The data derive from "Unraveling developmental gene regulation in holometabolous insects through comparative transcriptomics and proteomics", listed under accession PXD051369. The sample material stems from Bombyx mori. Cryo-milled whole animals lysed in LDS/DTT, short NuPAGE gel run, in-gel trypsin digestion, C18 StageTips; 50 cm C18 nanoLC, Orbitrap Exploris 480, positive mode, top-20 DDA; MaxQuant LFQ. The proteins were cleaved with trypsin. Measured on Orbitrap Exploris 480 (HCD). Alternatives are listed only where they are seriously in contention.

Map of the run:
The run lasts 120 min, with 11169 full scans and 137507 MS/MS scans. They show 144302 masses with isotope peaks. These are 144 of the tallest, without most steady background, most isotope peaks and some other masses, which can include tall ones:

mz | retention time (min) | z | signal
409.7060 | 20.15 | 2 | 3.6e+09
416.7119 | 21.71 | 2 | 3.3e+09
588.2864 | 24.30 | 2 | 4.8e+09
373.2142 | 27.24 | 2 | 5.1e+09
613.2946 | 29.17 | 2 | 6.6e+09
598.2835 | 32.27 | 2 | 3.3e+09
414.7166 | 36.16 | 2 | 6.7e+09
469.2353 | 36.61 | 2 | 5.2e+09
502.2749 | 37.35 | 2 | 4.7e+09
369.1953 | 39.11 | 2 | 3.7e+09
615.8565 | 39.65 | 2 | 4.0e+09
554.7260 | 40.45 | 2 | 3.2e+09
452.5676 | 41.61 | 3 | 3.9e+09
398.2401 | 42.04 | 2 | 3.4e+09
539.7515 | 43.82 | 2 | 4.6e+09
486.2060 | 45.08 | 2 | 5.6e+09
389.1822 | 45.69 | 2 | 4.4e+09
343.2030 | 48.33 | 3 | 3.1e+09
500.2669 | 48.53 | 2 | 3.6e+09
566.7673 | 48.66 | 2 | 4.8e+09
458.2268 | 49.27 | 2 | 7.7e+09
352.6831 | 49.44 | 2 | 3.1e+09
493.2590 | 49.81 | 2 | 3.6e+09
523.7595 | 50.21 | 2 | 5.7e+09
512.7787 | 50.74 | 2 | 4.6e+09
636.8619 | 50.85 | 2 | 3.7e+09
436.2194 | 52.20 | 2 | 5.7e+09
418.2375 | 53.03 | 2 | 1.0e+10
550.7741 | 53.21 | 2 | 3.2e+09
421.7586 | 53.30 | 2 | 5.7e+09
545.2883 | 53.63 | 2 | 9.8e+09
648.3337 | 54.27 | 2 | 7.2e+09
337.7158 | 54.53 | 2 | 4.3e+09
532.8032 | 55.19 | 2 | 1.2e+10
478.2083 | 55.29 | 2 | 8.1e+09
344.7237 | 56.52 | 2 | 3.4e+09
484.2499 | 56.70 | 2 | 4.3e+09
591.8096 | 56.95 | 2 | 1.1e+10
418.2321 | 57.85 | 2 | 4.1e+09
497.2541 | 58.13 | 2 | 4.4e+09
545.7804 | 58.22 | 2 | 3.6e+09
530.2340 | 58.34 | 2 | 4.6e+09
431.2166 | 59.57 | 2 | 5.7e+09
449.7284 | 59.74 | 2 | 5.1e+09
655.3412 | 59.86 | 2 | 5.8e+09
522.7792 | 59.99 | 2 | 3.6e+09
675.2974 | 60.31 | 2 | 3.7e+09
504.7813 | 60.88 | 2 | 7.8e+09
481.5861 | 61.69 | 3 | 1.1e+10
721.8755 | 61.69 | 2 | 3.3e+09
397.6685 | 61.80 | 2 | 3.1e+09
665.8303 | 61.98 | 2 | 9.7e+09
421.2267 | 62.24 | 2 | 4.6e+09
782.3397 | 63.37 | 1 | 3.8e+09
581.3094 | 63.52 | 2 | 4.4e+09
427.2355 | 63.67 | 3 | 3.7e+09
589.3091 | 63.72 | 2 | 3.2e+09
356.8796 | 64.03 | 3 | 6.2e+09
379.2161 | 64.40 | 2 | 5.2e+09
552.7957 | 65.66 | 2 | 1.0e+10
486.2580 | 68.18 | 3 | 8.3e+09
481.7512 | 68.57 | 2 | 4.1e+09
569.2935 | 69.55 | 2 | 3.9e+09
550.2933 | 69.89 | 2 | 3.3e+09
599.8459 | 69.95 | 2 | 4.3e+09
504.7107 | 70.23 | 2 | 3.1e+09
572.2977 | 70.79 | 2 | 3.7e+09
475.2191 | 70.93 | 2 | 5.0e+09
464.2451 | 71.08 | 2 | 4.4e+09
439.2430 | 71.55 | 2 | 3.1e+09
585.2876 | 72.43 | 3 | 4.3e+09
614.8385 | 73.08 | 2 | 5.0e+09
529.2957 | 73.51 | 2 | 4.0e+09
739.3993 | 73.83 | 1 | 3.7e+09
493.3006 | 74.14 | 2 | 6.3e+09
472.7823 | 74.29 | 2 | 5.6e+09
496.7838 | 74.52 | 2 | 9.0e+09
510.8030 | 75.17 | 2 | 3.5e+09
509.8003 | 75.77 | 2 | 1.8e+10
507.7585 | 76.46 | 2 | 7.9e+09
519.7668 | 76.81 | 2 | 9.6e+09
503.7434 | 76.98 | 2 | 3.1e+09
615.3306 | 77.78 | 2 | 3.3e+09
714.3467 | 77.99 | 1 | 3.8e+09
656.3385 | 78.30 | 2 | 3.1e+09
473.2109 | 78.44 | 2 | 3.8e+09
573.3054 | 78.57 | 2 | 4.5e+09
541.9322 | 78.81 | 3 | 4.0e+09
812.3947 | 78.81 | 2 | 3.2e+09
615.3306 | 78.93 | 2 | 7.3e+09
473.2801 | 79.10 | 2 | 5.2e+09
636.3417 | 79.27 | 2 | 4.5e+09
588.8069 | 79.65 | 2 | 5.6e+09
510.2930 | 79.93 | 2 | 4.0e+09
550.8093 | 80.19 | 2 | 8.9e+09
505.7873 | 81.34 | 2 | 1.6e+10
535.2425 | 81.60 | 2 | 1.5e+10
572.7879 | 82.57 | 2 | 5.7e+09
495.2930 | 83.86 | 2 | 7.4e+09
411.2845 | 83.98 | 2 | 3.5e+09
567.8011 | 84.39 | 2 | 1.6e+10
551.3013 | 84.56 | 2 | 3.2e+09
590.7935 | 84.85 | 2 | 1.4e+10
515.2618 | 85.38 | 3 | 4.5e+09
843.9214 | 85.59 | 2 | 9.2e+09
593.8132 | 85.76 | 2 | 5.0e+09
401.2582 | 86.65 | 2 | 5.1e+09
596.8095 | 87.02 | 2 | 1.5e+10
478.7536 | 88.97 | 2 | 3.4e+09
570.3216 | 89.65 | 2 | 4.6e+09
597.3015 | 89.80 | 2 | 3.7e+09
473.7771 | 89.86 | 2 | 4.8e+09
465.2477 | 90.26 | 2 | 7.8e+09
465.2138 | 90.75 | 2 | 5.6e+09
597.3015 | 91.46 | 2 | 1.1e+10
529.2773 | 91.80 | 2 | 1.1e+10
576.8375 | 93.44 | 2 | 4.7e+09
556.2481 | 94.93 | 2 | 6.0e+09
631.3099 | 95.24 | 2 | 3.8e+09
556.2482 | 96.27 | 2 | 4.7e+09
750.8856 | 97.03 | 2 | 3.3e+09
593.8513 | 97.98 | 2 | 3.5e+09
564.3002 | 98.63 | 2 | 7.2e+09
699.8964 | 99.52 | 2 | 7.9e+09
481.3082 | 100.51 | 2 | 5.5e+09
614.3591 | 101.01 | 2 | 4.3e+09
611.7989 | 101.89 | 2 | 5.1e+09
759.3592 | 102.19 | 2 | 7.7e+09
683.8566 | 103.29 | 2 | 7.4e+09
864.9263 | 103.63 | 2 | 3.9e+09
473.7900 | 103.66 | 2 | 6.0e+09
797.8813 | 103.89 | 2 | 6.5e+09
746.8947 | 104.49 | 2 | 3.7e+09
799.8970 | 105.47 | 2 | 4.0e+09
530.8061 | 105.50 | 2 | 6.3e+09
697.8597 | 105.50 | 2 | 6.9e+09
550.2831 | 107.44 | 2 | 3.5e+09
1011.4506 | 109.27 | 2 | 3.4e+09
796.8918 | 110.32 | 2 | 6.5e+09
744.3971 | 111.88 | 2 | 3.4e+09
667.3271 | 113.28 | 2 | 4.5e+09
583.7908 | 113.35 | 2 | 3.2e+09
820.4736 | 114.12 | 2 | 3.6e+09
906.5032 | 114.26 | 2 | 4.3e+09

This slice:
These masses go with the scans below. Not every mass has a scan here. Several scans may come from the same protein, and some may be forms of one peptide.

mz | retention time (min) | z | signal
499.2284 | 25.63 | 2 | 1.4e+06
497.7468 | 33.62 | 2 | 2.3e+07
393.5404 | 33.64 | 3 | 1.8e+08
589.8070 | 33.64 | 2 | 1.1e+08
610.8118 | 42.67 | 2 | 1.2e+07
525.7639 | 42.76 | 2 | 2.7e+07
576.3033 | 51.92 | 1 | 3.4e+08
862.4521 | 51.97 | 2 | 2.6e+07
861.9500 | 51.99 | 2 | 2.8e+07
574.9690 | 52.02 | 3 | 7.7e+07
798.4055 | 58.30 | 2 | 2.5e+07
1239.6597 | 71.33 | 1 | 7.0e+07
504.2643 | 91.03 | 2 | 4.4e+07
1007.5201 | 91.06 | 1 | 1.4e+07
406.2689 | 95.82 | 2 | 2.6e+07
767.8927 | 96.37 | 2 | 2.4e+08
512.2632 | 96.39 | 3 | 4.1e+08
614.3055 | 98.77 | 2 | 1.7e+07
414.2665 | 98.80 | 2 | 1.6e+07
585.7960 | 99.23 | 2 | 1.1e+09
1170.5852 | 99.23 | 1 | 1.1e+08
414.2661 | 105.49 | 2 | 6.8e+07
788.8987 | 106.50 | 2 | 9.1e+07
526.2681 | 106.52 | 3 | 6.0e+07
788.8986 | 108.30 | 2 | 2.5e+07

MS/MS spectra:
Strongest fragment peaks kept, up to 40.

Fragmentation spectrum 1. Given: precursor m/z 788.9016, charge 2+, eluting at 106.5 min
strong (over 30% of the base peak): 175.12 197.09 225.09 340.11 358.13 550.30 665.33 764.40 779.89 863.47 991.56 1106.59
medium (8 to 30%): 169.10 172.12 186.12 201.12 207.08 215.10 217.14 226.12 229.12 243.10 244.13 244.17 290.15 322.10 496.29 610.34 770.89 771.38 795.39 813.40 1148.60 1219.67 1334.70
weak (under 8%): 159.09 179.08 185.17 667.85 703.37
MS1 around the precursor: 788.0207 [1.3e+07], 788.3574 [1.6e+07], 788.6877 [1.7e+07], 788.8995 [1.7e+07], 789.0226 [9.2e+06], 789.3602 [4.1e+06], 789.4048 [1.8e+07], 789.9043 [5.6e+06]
Plausible peptides:
1. [+42.0106]-EADIDKVVDFIDR: favoured, 80%
From: Serine hydroxymethyltransferase (692975, Q2F5L3), if the peptide is right
Identified fragments: {"175.12": "y1", "201.12": "internal DI-CO", "215.10": "a2", "225.09": "b2-H2O", "229.12": "internal DI", "243.10": "b2", "244.13": "internal DK", "290.15": "y2", "340.11": "b3-H2O", "358.13": "b3", "496.29": "y8++", "550.30": "y4", "610.34": "y10++", "665.33": "y5", "667.85": "y11++", "703.37": "y12++", "764.40": "y6", "779.89": "prec-H2O++", "795.39": "b7-H2O", "813.40": "b7", "863.47": "y7", "991.56": "y8", "1106.59": "y9", "1219.67": "y10", "1334.70": "y11"}

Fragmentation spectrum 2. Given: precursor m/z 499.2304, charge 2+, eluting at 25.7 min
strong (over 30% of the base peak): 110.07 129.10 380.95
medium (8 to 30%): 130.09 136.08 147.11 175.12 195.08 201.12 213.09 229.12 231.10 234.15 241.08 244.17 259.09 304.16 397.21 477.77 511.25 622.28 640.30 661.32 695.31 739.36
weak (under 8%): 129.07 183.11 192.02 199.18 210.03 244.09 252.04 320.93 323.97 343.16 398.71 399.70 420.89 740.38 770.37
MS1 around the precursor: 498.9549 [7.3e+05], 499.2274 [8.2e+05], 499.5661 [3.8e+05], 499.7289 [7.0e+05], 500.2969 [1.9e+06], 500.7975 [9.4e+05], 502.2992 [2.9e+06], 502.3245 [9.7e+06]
Plausible peptides:
1. EEVENYSK: secure, 99%
From: Serine hydroxymethyltransferase (692975, Q2F5L3)
Identified fragments: {"129.10": "y1-H2O", "130.09": "y1-NH3", "136.08": "immonium Y", "147.11": "y1", "231.10": "a2", "234.15": "y2", "241.08": "b2-H2O", "259.09": "b2", "343.16": "internal VEN", "397.21": "y3", "511.25": "y4", "622.28": "y5-H2O", "640.30": "y5", "739.36": "y6"}

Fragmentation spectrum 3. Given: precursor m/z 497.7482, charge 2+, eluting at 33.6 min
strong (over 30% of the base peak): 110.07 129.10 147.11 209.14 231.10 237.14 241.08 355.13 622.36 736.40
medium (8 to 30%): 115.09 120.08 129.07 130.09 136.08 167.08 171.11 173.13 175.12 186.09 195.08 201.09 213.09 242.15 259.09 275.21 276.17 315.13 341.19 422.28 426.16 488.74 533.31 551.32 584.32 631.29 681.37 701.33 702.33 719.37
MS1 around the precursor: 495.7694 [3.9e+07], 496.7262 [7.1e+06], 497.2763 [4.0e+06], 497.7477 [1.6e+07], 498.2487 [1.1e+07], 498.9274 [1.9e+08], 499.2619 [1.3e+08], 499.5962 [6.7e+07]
Plausible peptides:
1. EENAEFKK: secure, 99%
From: Serine hydroxymethyltransferase (692975, Q2F5L3)
Identified fragments: {"120.08": "immonium F", "129.10": "y1-H2O", "130.09": "y1-NH3", "147.11": "y1", "186.09": "internal NA", "201.09": "internal AE", "231.10": "a2", "241.08": "b2-H2O", "259.09": "b2", "275.21": "y2", "276.17": "internal FK", "315.13": "internal ENA", "355.13": "b3-H2O", "422.28": "y3", "426.16": "b4-H2O", "488.74": "prec-H2O++", "533.31": "y4-H2O", "551.32": "y4", "622.36": "y5", "719.37": "y6-NH3", "736.40": "y6"}

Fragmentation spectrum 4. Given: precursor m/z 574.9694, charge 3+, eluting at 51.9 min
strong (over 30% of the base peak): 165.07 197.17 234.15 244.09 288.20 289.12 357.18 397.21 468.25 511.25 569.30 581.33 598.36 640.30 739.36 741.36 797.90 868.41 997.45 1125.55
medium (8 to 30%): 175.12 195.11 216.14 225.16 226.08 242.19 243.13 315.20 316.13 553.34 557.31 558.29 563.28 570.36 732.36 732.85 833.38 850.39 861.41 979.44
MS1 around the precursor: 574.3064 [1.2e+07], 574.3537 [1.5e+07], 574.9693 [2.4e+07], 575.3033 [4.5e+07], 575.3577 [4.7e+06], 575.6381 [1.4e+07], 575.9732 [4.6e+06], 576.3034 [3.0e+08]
Compared with scan 2, this peptide measures about 725.44 Da heavier. The peaks in common include that scan's y2, y3, y4, y5 and y6.
Plausible peptides:
1. KIENLKEEVENYSK: secure, 99%
From: Serine hydroxymethyltransferase (692975, Q2F5L3)
Identified fragments: {"216.14": "y2-H2O", "225.16": "b2-NH3", "226.08": "internal EN-H2O", "234.15": "y2", "242.19": "b2", "243.13": "internal IE", "244.09": "internal EN", "357.18": "internal IEN", "397.21": "y3", "468.25": "b4-NH3", "511.25": "y4", "563.28": "y9++", "569.30": "prec-NH3+++", "570.36": "a5", "581.33": "b5-NH3", "598.36": "b5", "640.30": "y5", "732.36": "y12-H2O++", "732.85": "y12-NH3++", "739.36": "y6", "741.36": "y12++", "797.90": "y13++", "850.39": "y7-H2O", "868.41": "y7", "979.44": "y8-H2O", "997.45": "y8", "1125.55": "y9"}

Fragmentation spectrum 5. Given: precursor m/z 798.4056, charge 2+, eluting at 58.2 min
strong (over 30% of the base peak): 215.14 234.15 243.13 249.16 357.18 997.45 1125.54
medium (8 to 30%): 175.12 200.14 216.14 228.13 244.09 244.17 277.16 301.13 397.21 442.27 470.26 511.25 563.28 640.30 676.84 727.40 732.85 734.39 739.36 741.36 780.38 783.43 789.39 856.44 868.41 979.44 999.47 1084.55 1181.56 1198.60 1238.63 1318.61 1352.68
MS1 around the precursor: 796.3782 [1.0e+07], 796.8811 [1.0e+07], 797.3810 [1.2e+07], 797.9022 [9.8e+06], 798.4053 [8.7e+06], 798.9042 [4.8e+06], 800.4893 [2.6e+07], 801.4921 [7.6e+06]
Plausible peptides:
1. IENLKEEVENYSK picked at isotope +1: secure, 99%
From: Serine hydroxymethyltransferase (692975, Q2F5L3)
Identified fragments: {"200.14": "internal NL-CO", "215.14": "a2", "216.14": "y2-H2O", "228.13": "internal NL", "234.15": "y2", "243.13": "b2", "244.09": "internal EN", "357.18": "b3", "397.21": "y3", "442.27": "a4", "470.26": "b4", "511.25": "y4", "563.28": "y9++", "640.30": "y5", "676.84": "y11++", "727.40": "b6", "732.85": "y12-NH3++", "739.36": "y6", "741.36": "y12++", "789.39": "prec-NH3++", "856.44": "b7", "868.41": "y7", "979.44": "y8-H2O", "997.45": "y8", "1084.55": "b9", "1125.54": "y9", "1181.56": "b10-NH3", "1198.60": "b10", "1238.63": "y10", "1352.68": "y11"}

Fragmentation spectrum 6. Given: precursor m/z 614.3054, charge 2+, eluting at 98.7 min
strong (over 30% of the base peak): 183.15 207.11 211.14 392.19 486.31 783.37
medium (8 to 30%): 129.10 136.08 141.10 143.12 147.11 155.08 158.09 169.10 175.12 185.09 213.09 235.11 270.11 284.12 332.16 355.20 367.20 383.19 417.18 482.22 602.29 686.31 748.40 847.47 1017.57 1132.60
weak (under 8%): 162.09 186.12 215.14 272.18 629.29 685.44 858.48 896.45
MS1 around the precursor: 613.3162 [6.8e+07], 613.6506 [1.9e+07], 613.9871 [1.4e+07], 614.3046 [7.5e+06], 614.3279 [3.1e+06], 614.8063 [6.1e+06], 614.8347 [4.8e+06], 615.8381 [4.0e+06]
Plausible peptides:
1. SFPLPGFDK[+57.0215]Y: favoured, 75%
From: Serine hydroxymethyltransferase (692975, Q2F5L3), if the peptide is right
Identified fragments: {"136.08": "immonium Y", "207.11": "a2", "235.11": "b2", "332.16": "b3", "367.20": "y2", "392.19": "y6++", "417.18": "internal PGFD", "482.22": "y3", "602.29": "internal PGFDK[+57.0215]", "629.29": "y4", "686.31": "y5", "783.37": "y6", "896.45": "y7"}

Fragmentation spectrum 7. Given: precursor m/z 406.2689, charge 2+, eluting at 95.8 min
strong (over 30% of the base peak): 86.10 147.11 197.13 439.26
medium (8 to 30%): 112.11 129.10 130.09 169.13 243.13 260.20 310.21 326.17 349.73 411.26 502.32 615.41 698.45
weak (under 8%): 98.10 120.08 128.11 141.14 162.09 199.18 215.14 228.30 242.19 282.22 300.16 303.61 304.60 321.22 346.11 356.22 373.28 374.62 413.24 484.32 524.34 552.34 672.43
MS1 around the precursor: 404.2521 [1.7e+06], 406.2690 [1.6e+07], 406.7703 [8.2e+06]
Plausible peptides:
1. [+26.0157]-IGLEIIK: probable, 90%
From: Serine hydroxymethyltransferase (692975, Q2F5L3)
Identified fragments: {"86.10": "immonium L/I", "112.11": "a1", "129.10": "y1-H2O", "130.09": "y1-NH3", "147.11": "y1", "169.13": "a2", "197.13": "b2", "215.14": "internal LE-CO", "242.19": "y2-H2O", "243.13": "internal LE", "260.20": "y2", "282.22": "a3", "300.16": "internal GLE", "310.21": "b3", "356.22": "internal LEI", "373.28": "y3", "411.26": "a4", "413.24": "internal GLEI", "439.26": "b4", "484.32": "y4-H2O", "502.32": "y4", "524.34": "a5", "552.34": "b5", "615.41": "y5", "672.43": "y6"}

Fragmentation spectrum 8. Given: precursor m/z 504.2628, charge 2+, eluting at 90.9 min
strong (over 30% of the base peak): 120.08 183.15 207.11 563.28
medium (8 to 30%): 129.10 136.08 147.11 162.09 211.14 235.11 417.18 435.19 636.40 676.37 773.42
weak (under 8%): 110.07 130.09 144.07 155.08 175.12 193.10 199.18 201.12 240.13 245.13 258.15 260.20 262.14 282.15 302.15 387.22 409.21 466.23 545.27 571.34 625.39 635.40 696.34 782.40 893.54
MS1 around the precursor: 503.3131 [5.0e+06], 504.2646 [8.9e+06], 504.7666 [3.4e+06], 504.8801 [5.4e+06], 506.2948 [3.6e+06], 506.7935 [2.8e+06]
Plausible peptides:
1. SFPLPGFDK: secure, 99%
From: Serine hydroxymethyltransferase (692975, Q2F5L3)
Identified fragments: {"120.08": "immonium F", "129.10": "y1-H2O", "130.09": "y1-NH3", "147.11": "y1", "155.08": "internal PG", "183.15": "internal PL-CO", "207.11": "a2", "211.14": "internal PL", "235.11": "b2", "245.13": "internal FP", "262.14": "y2", "282.15": "y5++", "302.15": "internal PGF", "387.22": "y7++", "409.21": "y3", "417.18": "internal PGFD", "466.23": "y4", "545.27": "y5-H2O", "563.28": "y5", "676.37": "y6", "773.42": "y7"}

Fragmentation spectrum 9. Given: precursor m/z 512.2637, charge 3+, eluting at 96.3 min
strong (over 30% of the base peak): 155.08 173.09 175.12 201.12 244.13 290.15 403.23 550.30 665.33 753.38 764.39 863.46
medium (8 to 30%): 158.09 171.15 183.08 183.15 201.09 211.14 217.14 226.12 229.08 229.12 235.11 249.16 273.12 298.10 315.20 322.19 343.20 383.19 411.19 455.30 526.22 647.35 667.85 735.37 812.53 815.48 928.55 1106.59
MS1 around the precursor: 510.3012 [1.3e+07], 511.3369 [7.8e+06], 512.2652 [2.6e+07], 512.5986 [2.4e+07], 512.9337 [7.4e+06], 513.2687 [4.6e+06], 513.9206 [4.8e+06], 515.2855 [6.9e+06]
Plausible peptides:
1. EADIDKVVDFIDR: secure, 99%
From: Serine hydroxymethyltransferase (692975, Q2F5L3)
Identified fragments: {"158.09": "y1-NH3", "173.09": "a2", "175.12": "y1", "183.08": "b2-H2O", "201.09": "b2", "201.12": "internal DI-CO", "229.12": "internal DI", "244.13": "internal DK", "273.12": "y2-NH3", "290.15": "y2", "298.10": "b3-H2O", "343.20": "internal DKV", "403.23": "y3", "411.19": "b4-H2O", "526.22": "b5-H2O", "550.30": "y4", "665.33": "y5", "667.85": "y11++", "753.38": "b7-H2O", "764.39": "y6", "863.46": "y7", "1106.59": "y9"}

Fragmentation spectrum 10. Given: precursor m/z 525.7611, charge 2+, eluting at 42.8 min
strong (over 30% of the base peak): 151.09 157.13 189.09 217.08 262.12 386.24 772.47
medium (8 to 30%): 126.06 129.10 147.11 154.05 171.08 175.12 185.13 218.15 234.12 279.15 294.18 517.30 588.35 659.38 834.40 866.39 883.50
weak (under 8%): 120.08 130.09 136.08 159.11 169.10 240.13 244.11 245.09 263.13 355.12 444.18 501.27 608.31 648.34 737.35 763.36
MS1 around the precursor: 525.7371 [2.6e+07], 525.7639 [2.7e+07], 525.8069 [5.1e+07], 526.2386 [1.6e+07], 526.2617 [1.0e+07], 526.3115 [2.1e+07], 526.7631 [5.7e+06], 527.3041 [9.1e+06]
Plausible peptides:
1. AIEENAEFK: secure, 99%
From: Serine hydroxymethyltransferase (692975, Q2F5L3)
Identified fragments: {"120.08": "immonium F", "129.10": "y1-H2O", "130.09": "y1-NH3", "147.11": "y1", "157.13": "a2", "185.13": "b2", "294.18": "y2", "608.31": "y5", "737.35": "y6", "866.39": "y7"}

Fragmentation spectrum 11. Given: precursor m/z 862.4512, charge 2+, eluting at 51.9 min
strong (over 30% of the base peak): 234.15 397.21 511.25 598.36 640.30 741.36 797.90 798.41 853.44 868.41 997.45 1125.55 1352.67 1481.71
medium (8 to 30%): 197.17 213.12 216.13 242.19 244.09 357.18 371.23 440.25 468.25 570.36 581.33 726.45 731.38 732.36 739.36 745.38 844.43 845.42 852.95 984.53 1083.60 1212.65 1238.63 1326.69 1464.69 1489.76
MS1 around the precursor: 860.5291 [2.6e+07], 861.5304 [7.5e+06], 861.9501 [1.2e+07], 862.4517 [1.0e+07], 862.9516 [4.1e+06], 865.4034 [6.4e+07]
Plausible peptides:
1. KIENLKEEVENYSK picked at isotope +1: secure, 99%
From: Serine hydroxymethyltransferase (692975, Q2F5L3)
Identified fragments: {"216.13": "y2-H2O", "234.15": "y2", "242.19": "b2", "244.09": "internal EN", "357.18": "internal IEN", "371.23": "b3", "397.21": "y3", "468.25": "b4-NH3", "511.25": "y4", "570.36": "a5", "581.33": "b5-NH3", "598.36": "b5", "640.30": "y5", "726.45": "b6", "732.36": "y12-H2O++", "739.36": "y6", "741.36": "y12++", "745.38": "b12++", "797.90": "y13++", "798.41": "y13++ iso1", "852.95": "prec-H2O++", "853.44": "prec-NH3++", "868.41": "y7", "984.53": "b8", "997.45": "y8", "1083.60": "b9", "1125.55": "y9", "1212.65": "b10", "1238.63": "y10", "1326.69": "b11", "1352.67": "y11", "1464.69": "y12-NH3", "1481.71": "y12", "1489.76": "b12"}

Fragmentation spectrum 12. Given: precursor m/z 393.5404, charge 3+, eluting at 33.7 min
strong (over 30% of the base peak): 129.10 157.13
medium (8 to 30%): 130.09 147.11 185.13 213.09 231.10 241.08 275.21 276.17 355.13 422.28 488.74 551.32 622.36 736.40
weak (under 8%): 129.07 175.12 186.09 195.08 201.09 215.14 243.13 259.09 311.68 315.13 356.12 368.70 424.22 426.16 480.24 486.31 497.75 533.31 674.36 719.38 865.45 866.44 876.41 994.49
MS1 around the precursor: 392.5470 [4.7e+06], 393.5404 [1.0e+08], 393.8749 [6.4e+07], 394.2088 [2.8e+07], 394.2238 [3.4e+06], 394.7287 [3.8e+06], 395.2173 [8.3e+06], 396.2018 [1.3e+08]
Relative to scan 10, the neutral mass is about 128.09 Da heavier. Recurring here: scan 10's b2 and y1. Moved by the same mass: that scan's y2 to 422.28 (y3 here), y5 to 736.40 (y6 here), y6 to 865.45 (y7 here), y7 to 994.49 (y8 here).
Plausible peptides:
1. AIEENAEFKK: secure, 99%
From: Serine hydroxymethyltransferase (692975, Q2F5L3)
Identified fragments: {"129.10": "y1-H2O", "130.09": "y1-NH3", "147.11": "y1", "157.13": "a2", "185.13": "b2", "186.09": "internal NA", "201.09": "internal AE", "215.14": "internal IE-CO", "231.10": "internal EE-CO", "241.08": "internal EE-H2O", "243.13": "internal IE", "259.09": "internal EE", "275.21": "y2", "276.17": "internal FK", "311.68": "y5++", "315.13": "internal ENA", "368.70": "y6++", "422.28": "y3", "424.22": "y7-H2O++", "488.74": "y8-H2O++", "497.75": "y8++", "533.31": "y4-H2O", "551.32": "y4", "622.36": "y5", "719.38": "y6-NH3", "736.40": "y6", "865.45": "y7", "994.49": "y8"}

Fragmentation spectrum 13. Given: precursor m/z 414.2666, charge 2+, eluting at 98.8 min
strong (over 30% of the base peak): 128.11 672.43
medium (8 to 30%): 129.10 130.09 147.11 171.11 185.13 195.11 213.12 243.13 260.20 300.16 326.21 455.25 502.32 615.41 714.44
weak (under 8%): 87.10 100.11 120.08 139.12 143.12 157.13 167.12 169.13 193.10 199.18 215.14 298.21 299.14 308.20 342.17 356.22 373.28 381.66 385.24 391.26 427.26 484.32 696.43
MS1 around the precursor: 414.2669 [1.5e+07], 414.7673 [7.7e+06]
Compared with scan 7, this peptide measures about 16.00 Da heavier. Shared peaks include that scan's y1, y2, y3, y4, y5 and y6. Shifted by that mass: scan 7's b2 to 213.12, b3 to 326.21, b4 to 455.25.
Plausible peptides:
1. [+42.0106]-IGLEIIK: favoured, 80%
From: Serine hydroxymethyltransferase (692975, Q2F5L3), if the peptide is right
Identified fragments: {"128.11": "a1", "129.10": "y1-H2O", "130.09": "y1-NH3", "143.12": "internal GL-CO", "147.11": "y1", "171.11": "internal GL", "185.13": "a2", "195.11": "b2-H2O", "213.12": "b2", "215.14": "internal LE-CO", "243.13": "internal LE", "260.20": "y2", "298.21": "a3", "300.16": "internal GLE", "308.20": "b3-H2O", "326.21": "b3", "356.22": "internal LEI", "373.28": "y3", "427.26": "a4", "455.25": "b4", "484.32": "y4-H2O", "502.32": "y4", "615.41": "y5", "672.43": "y6"}

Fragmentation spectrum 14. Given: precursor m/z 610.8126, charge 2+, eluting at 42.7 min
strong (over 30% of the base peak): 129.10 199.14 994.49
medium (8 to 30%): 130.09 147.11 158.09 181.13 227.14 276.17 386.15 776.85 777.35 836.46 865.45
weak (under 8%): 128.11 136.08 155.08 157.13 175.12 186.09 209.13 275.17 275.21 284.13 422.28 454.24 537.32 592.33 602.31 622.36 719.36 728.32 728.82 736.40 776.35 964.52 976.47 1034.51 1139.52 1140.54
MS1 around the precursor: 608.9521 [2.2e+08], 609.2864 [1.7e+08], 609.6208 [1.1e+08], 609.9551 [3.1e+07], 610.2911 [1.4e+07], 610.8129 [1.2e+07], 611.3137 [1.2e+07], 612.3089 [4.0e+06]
Compared with scan 12, the neutral mass is about 42.01 Da heavier. Shared peaks include scan 12's y1, y2, y3, y5, y6, y7 and y8. Shifted by that mass: scan 12's b2 to 227.14.
Plausible peptides:
1. [+42.0106]-AIEENAEFKK: favoured, 75%
From: Serine hydroxymethyltransferase (692975, Q2F5L3), if the peptide is right
Identified fragments: {"129.10": "y1-H2O", "130.09": "y1-NH3", "147.11": "y1", "199.14": "a2", "209.13": "b2-H2O", "227.14": "b2", "275.21": "y2", "422.28": "y3", "602.31": "prec-NH3++", "622.36": "y5", "736.40": "y6", "865.45": "y7", "976.47": "y8-H2O", "994.49": "y8"}

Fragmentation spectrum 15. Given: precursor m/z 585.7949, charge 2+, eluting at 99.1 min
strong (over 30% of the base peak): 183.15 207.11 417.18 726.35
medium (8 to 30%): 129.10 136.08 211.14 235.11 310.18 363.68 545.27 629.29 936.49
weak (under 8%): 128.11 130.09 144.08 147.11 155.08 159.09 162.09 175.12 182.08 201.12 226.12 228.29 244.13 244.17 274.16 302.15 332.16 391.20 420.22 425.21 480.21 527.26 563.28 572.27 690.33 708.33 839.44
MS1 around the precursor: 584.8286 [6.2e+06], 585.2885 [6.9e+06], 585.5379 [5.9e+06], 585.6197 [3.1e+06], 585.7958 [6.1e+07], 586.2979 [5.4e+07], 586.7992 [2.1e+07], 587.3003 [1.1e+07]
Relative to scan 8, the neutral mass is about 163.06 Da heavier. Shared peaks include that scan's b2. Shifted by that mass: scan 8's y1 to 310.18 (y2 here), y2 to 425.21 (y3 here), y3 to 572.27 (y4 here), y4 to 629.29 (y5 here), y5 to 726.35 (y6 here).
Plausible peptides:
1. SFPLPGFDKY: secure, 99%
From: Serine hydroxymethyltransferase (692975, Q2F5L3)
Identified fragments: {"136.08": "immonium Y", "155.08": "internal PG", "182.08": "y1", "183.15": "internal PL-CO", "207.11": "a2", "211.14": "internal PL", "235.11": "b2", "244.13": "internal DK", "302.15": "internal PGF", "310.18": "y2", "332.16": "b3", "363.68": "y6++", "391.20": "internal FDK", "417.18": "internal PGFD", "420.22": "y7++", "425.21": "y3", "545.27": "internal PGFDK", "572.27": "y4", "629.29": "y5", "708.33": "y6-H2O", "726.35": "y6", "839.44": "y7", "936.49": "y8"}

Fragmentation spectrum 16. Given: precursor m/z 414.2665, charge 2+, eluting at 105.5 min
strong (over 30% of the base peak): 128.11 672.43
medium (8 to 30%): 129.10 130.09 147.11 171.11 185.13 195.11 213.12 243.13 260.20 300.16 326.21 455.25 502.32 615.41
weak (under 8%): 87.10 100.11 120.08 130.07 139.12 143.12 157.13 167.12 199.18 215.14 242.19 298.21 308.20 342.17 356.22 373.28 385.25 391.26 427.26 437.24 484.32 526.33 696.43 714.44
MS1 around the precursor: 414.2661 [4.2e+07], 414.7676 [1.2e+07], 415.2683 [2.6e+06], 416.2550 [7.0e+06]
Compared with scan 7, this peptide measures about 16.00 Da heavier. The peaks in common include scan 7's y1, y2, y3, y4, y5 and y6. Shifted by that mass: that scan's b2 to 213.12, b3 to 326.21, b4 to 455.25.
Plausible peptides:
1. [+42.0106]-IGLEIIK: favoured, 80%
From: Serine hydroxymethyltransferase (692975, Q2F5L3), if the peptide is right
Identified fragments: {"128.11": "a1", "129.10": "y1-H2O", "130.09": "y1-NH3", "143.12": "internal GL-CO", "147.11": "y1", "171.11": "internal GL", "185.13": "a2", "195.11": "b2-H2O", "213.12": "b2", "215.14": "internal LE-CO", "242.19": "y2-H2O", "243.13": "internal LE", "260.20": "y2", "298.21": "a3", "300.16": "internal GLE", "308.20": "b3-H2O", "326.21": "b3", "356.22": "internal LEI", "373.28": "y3", "427.26": "a4", "437.24": "b4-H2O", "455.25": "b4", "484.32": "y4-H2O", "502.32": "y4", "615.41": "y5", "672.43": "y6"}

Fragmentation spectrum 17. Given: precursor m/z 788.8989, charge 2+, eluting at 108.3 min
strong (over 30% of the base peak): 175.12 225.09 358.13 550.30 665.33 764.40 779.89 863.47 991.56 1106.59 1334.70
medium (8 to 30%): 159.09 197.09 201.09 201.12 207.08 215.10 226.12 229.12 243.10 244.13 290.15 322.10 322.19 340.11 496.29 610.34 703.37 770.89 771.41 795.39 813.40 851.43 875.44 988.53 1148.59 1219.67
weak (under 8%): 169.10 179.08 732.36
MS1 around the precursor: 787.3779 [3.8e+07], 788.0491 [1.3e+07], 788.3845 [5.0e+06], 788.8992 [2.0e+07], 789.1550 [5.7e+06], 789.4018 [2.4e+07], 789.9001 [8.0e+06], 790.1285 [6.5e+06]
Relative to scan 9, the neutral mass is about 42.01 Da heavier. Shared peaks include that scan's y1, y2, y4, y5, y6, y7 and y9. Shifted by that mass: scan 9's b2 to 243.10.
Plausible peptides:
1. [+42.0106]-EADIDKVVDFIDR: favoured, 80%
From: Serine hydroxymethyltransferase (692975, Q2F5L3), if the peptide is right
Identified fragments: {"175.12": "y1", "201.12": "internal DI-CO", "215.10": "a2", "225.09": "b2-H2O", "229.12": "internal DI", "243.10": "b2", "244.13": "internal DK", "290.15": "y2", "340.11": "b3-H2O", "358.13": "b3", "496.29": "y8++", "550.30": "y4", "610.34": "y10++", "665.33": "y5", "703.37": "y12++", "764.40": "y6", "779.89": "prec-H2O++", "795.39": "b7-H2O", "813.40": "b7", "863.47": "y7", "991.56": "y8", "1106.59": "y9", "1219.67": "y10", "1334.70": "y11"}

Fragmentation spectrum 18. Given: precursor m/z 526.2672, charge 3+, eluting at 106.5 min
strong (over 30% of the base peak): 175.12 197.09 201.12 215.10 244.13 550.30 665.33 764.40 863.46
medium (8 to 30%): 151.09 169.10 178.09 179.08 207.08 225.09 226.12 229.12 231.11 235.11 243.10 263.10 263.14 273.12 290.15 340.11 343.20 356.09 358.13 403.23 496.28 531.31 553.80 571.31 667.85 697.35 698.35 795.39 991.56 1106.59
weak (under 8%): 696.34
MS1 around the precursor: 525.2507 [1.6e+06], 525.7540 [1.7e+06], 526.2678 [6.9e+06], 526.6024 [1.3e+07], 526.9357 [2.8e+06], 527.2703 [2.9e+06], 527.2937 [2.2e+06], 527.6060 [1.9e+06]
Relative to scan 9, the neutral mass is about 42.01 Da heavier. Shared peaks include scan 9's y2, y3, y4, y5, y6, y7, y9 and y11++. Moved by the same mass: that scan's b2 to 243.10.
Plausible peptides:
1. [+42.0106]-EADIDKVVDFIDR: favoured, 80%
From: Serine hydroxymethyltransferase (692975, Q2F5L3), if the peptide is right
Identified fragments: {"175.12": "y1", "201.12": "internal DI-CO", "215.10": "a2", "225.09": "b2-H2O", "229.12": "internal DI", "235.11": "internal DF-CO", "243.10": "b2", "244.13": "internal DK", "263.10": "internal DF", "273.12": "y2-NH3", "290.15": "y2", "340.11": "b3-H2O", "343.20": "internal DKV", "358.13": "b3", "403.23": "y3", "496.28": "y8++", "550.30": "y4", "553.80": "y9++", "665.33": "y5", "667.85": "y11++", "764.40": "y6", "795.39": "b7-H2O", "863.46": "y7", "991.56": "y8", "1106.59": "y9"}

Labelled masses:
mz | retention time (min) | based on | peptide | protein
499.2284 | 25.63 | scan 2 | EEVENYSK | Serine hydroxymethyltransferase (Q2F5L3)
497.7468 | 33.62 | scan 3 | EENAEFKK | Serine hydroxymethyltransferase (Q2F5L3)
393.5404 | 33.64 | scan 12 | AIEENAEFKK | Serine hydroxymethyltransferase (Q2F5L3)
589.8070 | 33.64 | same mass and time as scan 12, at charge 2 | AIEENAEFKK | Serine hydroxymethyltransferase (Q2F5L3)
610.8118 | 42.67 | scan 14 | [+42.0106]-AIEENAEFKK (uncertain) | Serine hydroxymethyltransferase (Q2F5L3), if the peptide is right
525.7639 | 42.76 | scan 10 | AIEENAEFK | Serine hydroxymethyltransferase (Q2F5L3)
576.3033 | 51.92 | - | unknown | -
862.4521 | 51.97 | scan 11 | KIENLKEEVENYSK picked at isotope +1 | Serine hydroxymethyltransferase (Q2F5L3)
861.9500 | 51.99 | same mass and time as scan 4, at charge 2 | KIENLKEEVENYSK | Serine hydroxymethyltransferase (Q2F5L3)
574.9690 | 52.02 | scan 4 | KIENLKEEVENYSK | Serine hydroxymethyltransferase (Q2F5L3)
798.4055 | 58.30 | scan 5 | IENLKEEVENYSK picked at isotope +1 | Serine hydroxymethyltransferase (Q2F5L3)
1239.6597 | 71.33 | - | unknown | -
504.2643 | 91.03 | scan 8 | SFPLPGFDK | Serine hydroxymethyltransferase (Q2F5L3)
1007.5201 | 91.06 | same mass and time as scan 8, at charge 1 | SFPLPGFDK | Serine hydroxymethyltransferase (Q2F5L3)
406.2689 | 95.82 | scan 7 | [+26.0157]-IGLEIIK | Serine hydroxymethyltransferase (Q2F5L3)
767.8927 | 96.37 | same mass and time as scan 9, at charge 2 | EADIDKVVDFIDR | Serine hydroxymethyltransferase (Q2F5L3)
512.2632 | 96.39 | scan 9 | EADIDKVVDFIDR | Serine hydroxymethyltransferase (Q2F5L3)
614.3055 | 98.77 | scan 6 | SFPLPGFDK[+57.0215]Y (uncertain) | Serine hydroxymethyltransferase (Q2F5L3), if the peptide is right
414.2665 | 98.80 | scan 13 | [+42.0106]-IGLEIIK (uncertain) | Serine hydroxymethyltransferase (Q2F5L3), if the peptide is right
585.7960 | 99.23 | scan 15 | SFPLPGFDKY | Serine hydroxymethyltransferase (Q2F5L3)
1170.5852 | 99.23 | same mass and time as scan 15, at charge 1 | SFPLPGFDKY | Serine hydroxymethyltransferase (Q2F5L3)
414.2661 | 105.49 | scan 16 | [+42.0106]-IGLEIIK (uncertain) | Serine hydroxymethyltransferase (Q2F5L3), if the peptide is right
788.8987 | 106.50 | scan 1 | [+42.0106]-EADIDKVVDFIDR (uncertain) | Serine hydroxymethyltransferase (Q2F5L3), if the peptide is right
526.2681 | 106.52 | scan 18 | [+42.0106]-EADIDKVVDFIDR (uncertain) | Serine hydroxymethyltransferase (Q2F5L3), if the peptide is right
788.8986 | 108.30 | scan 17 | [+42.0106]-EADIDKVVDFIDR (uncertain) | Serine hydroxymethyltransferase (Q2F5L3), if the peptide is right

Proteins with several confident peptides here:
- Scans 2, 3, 4, 5, 7, 8, 9, 10, 11, 12 and 15: 10 peptides of Serine hydroxymethyltransferase (692975, Q2F5L3). These scans cover residues 398-410, 414-420 and 432-465 of its 465 residues. Scans 1, 6, 13, 14, 16, 17 and 18 may belong here too.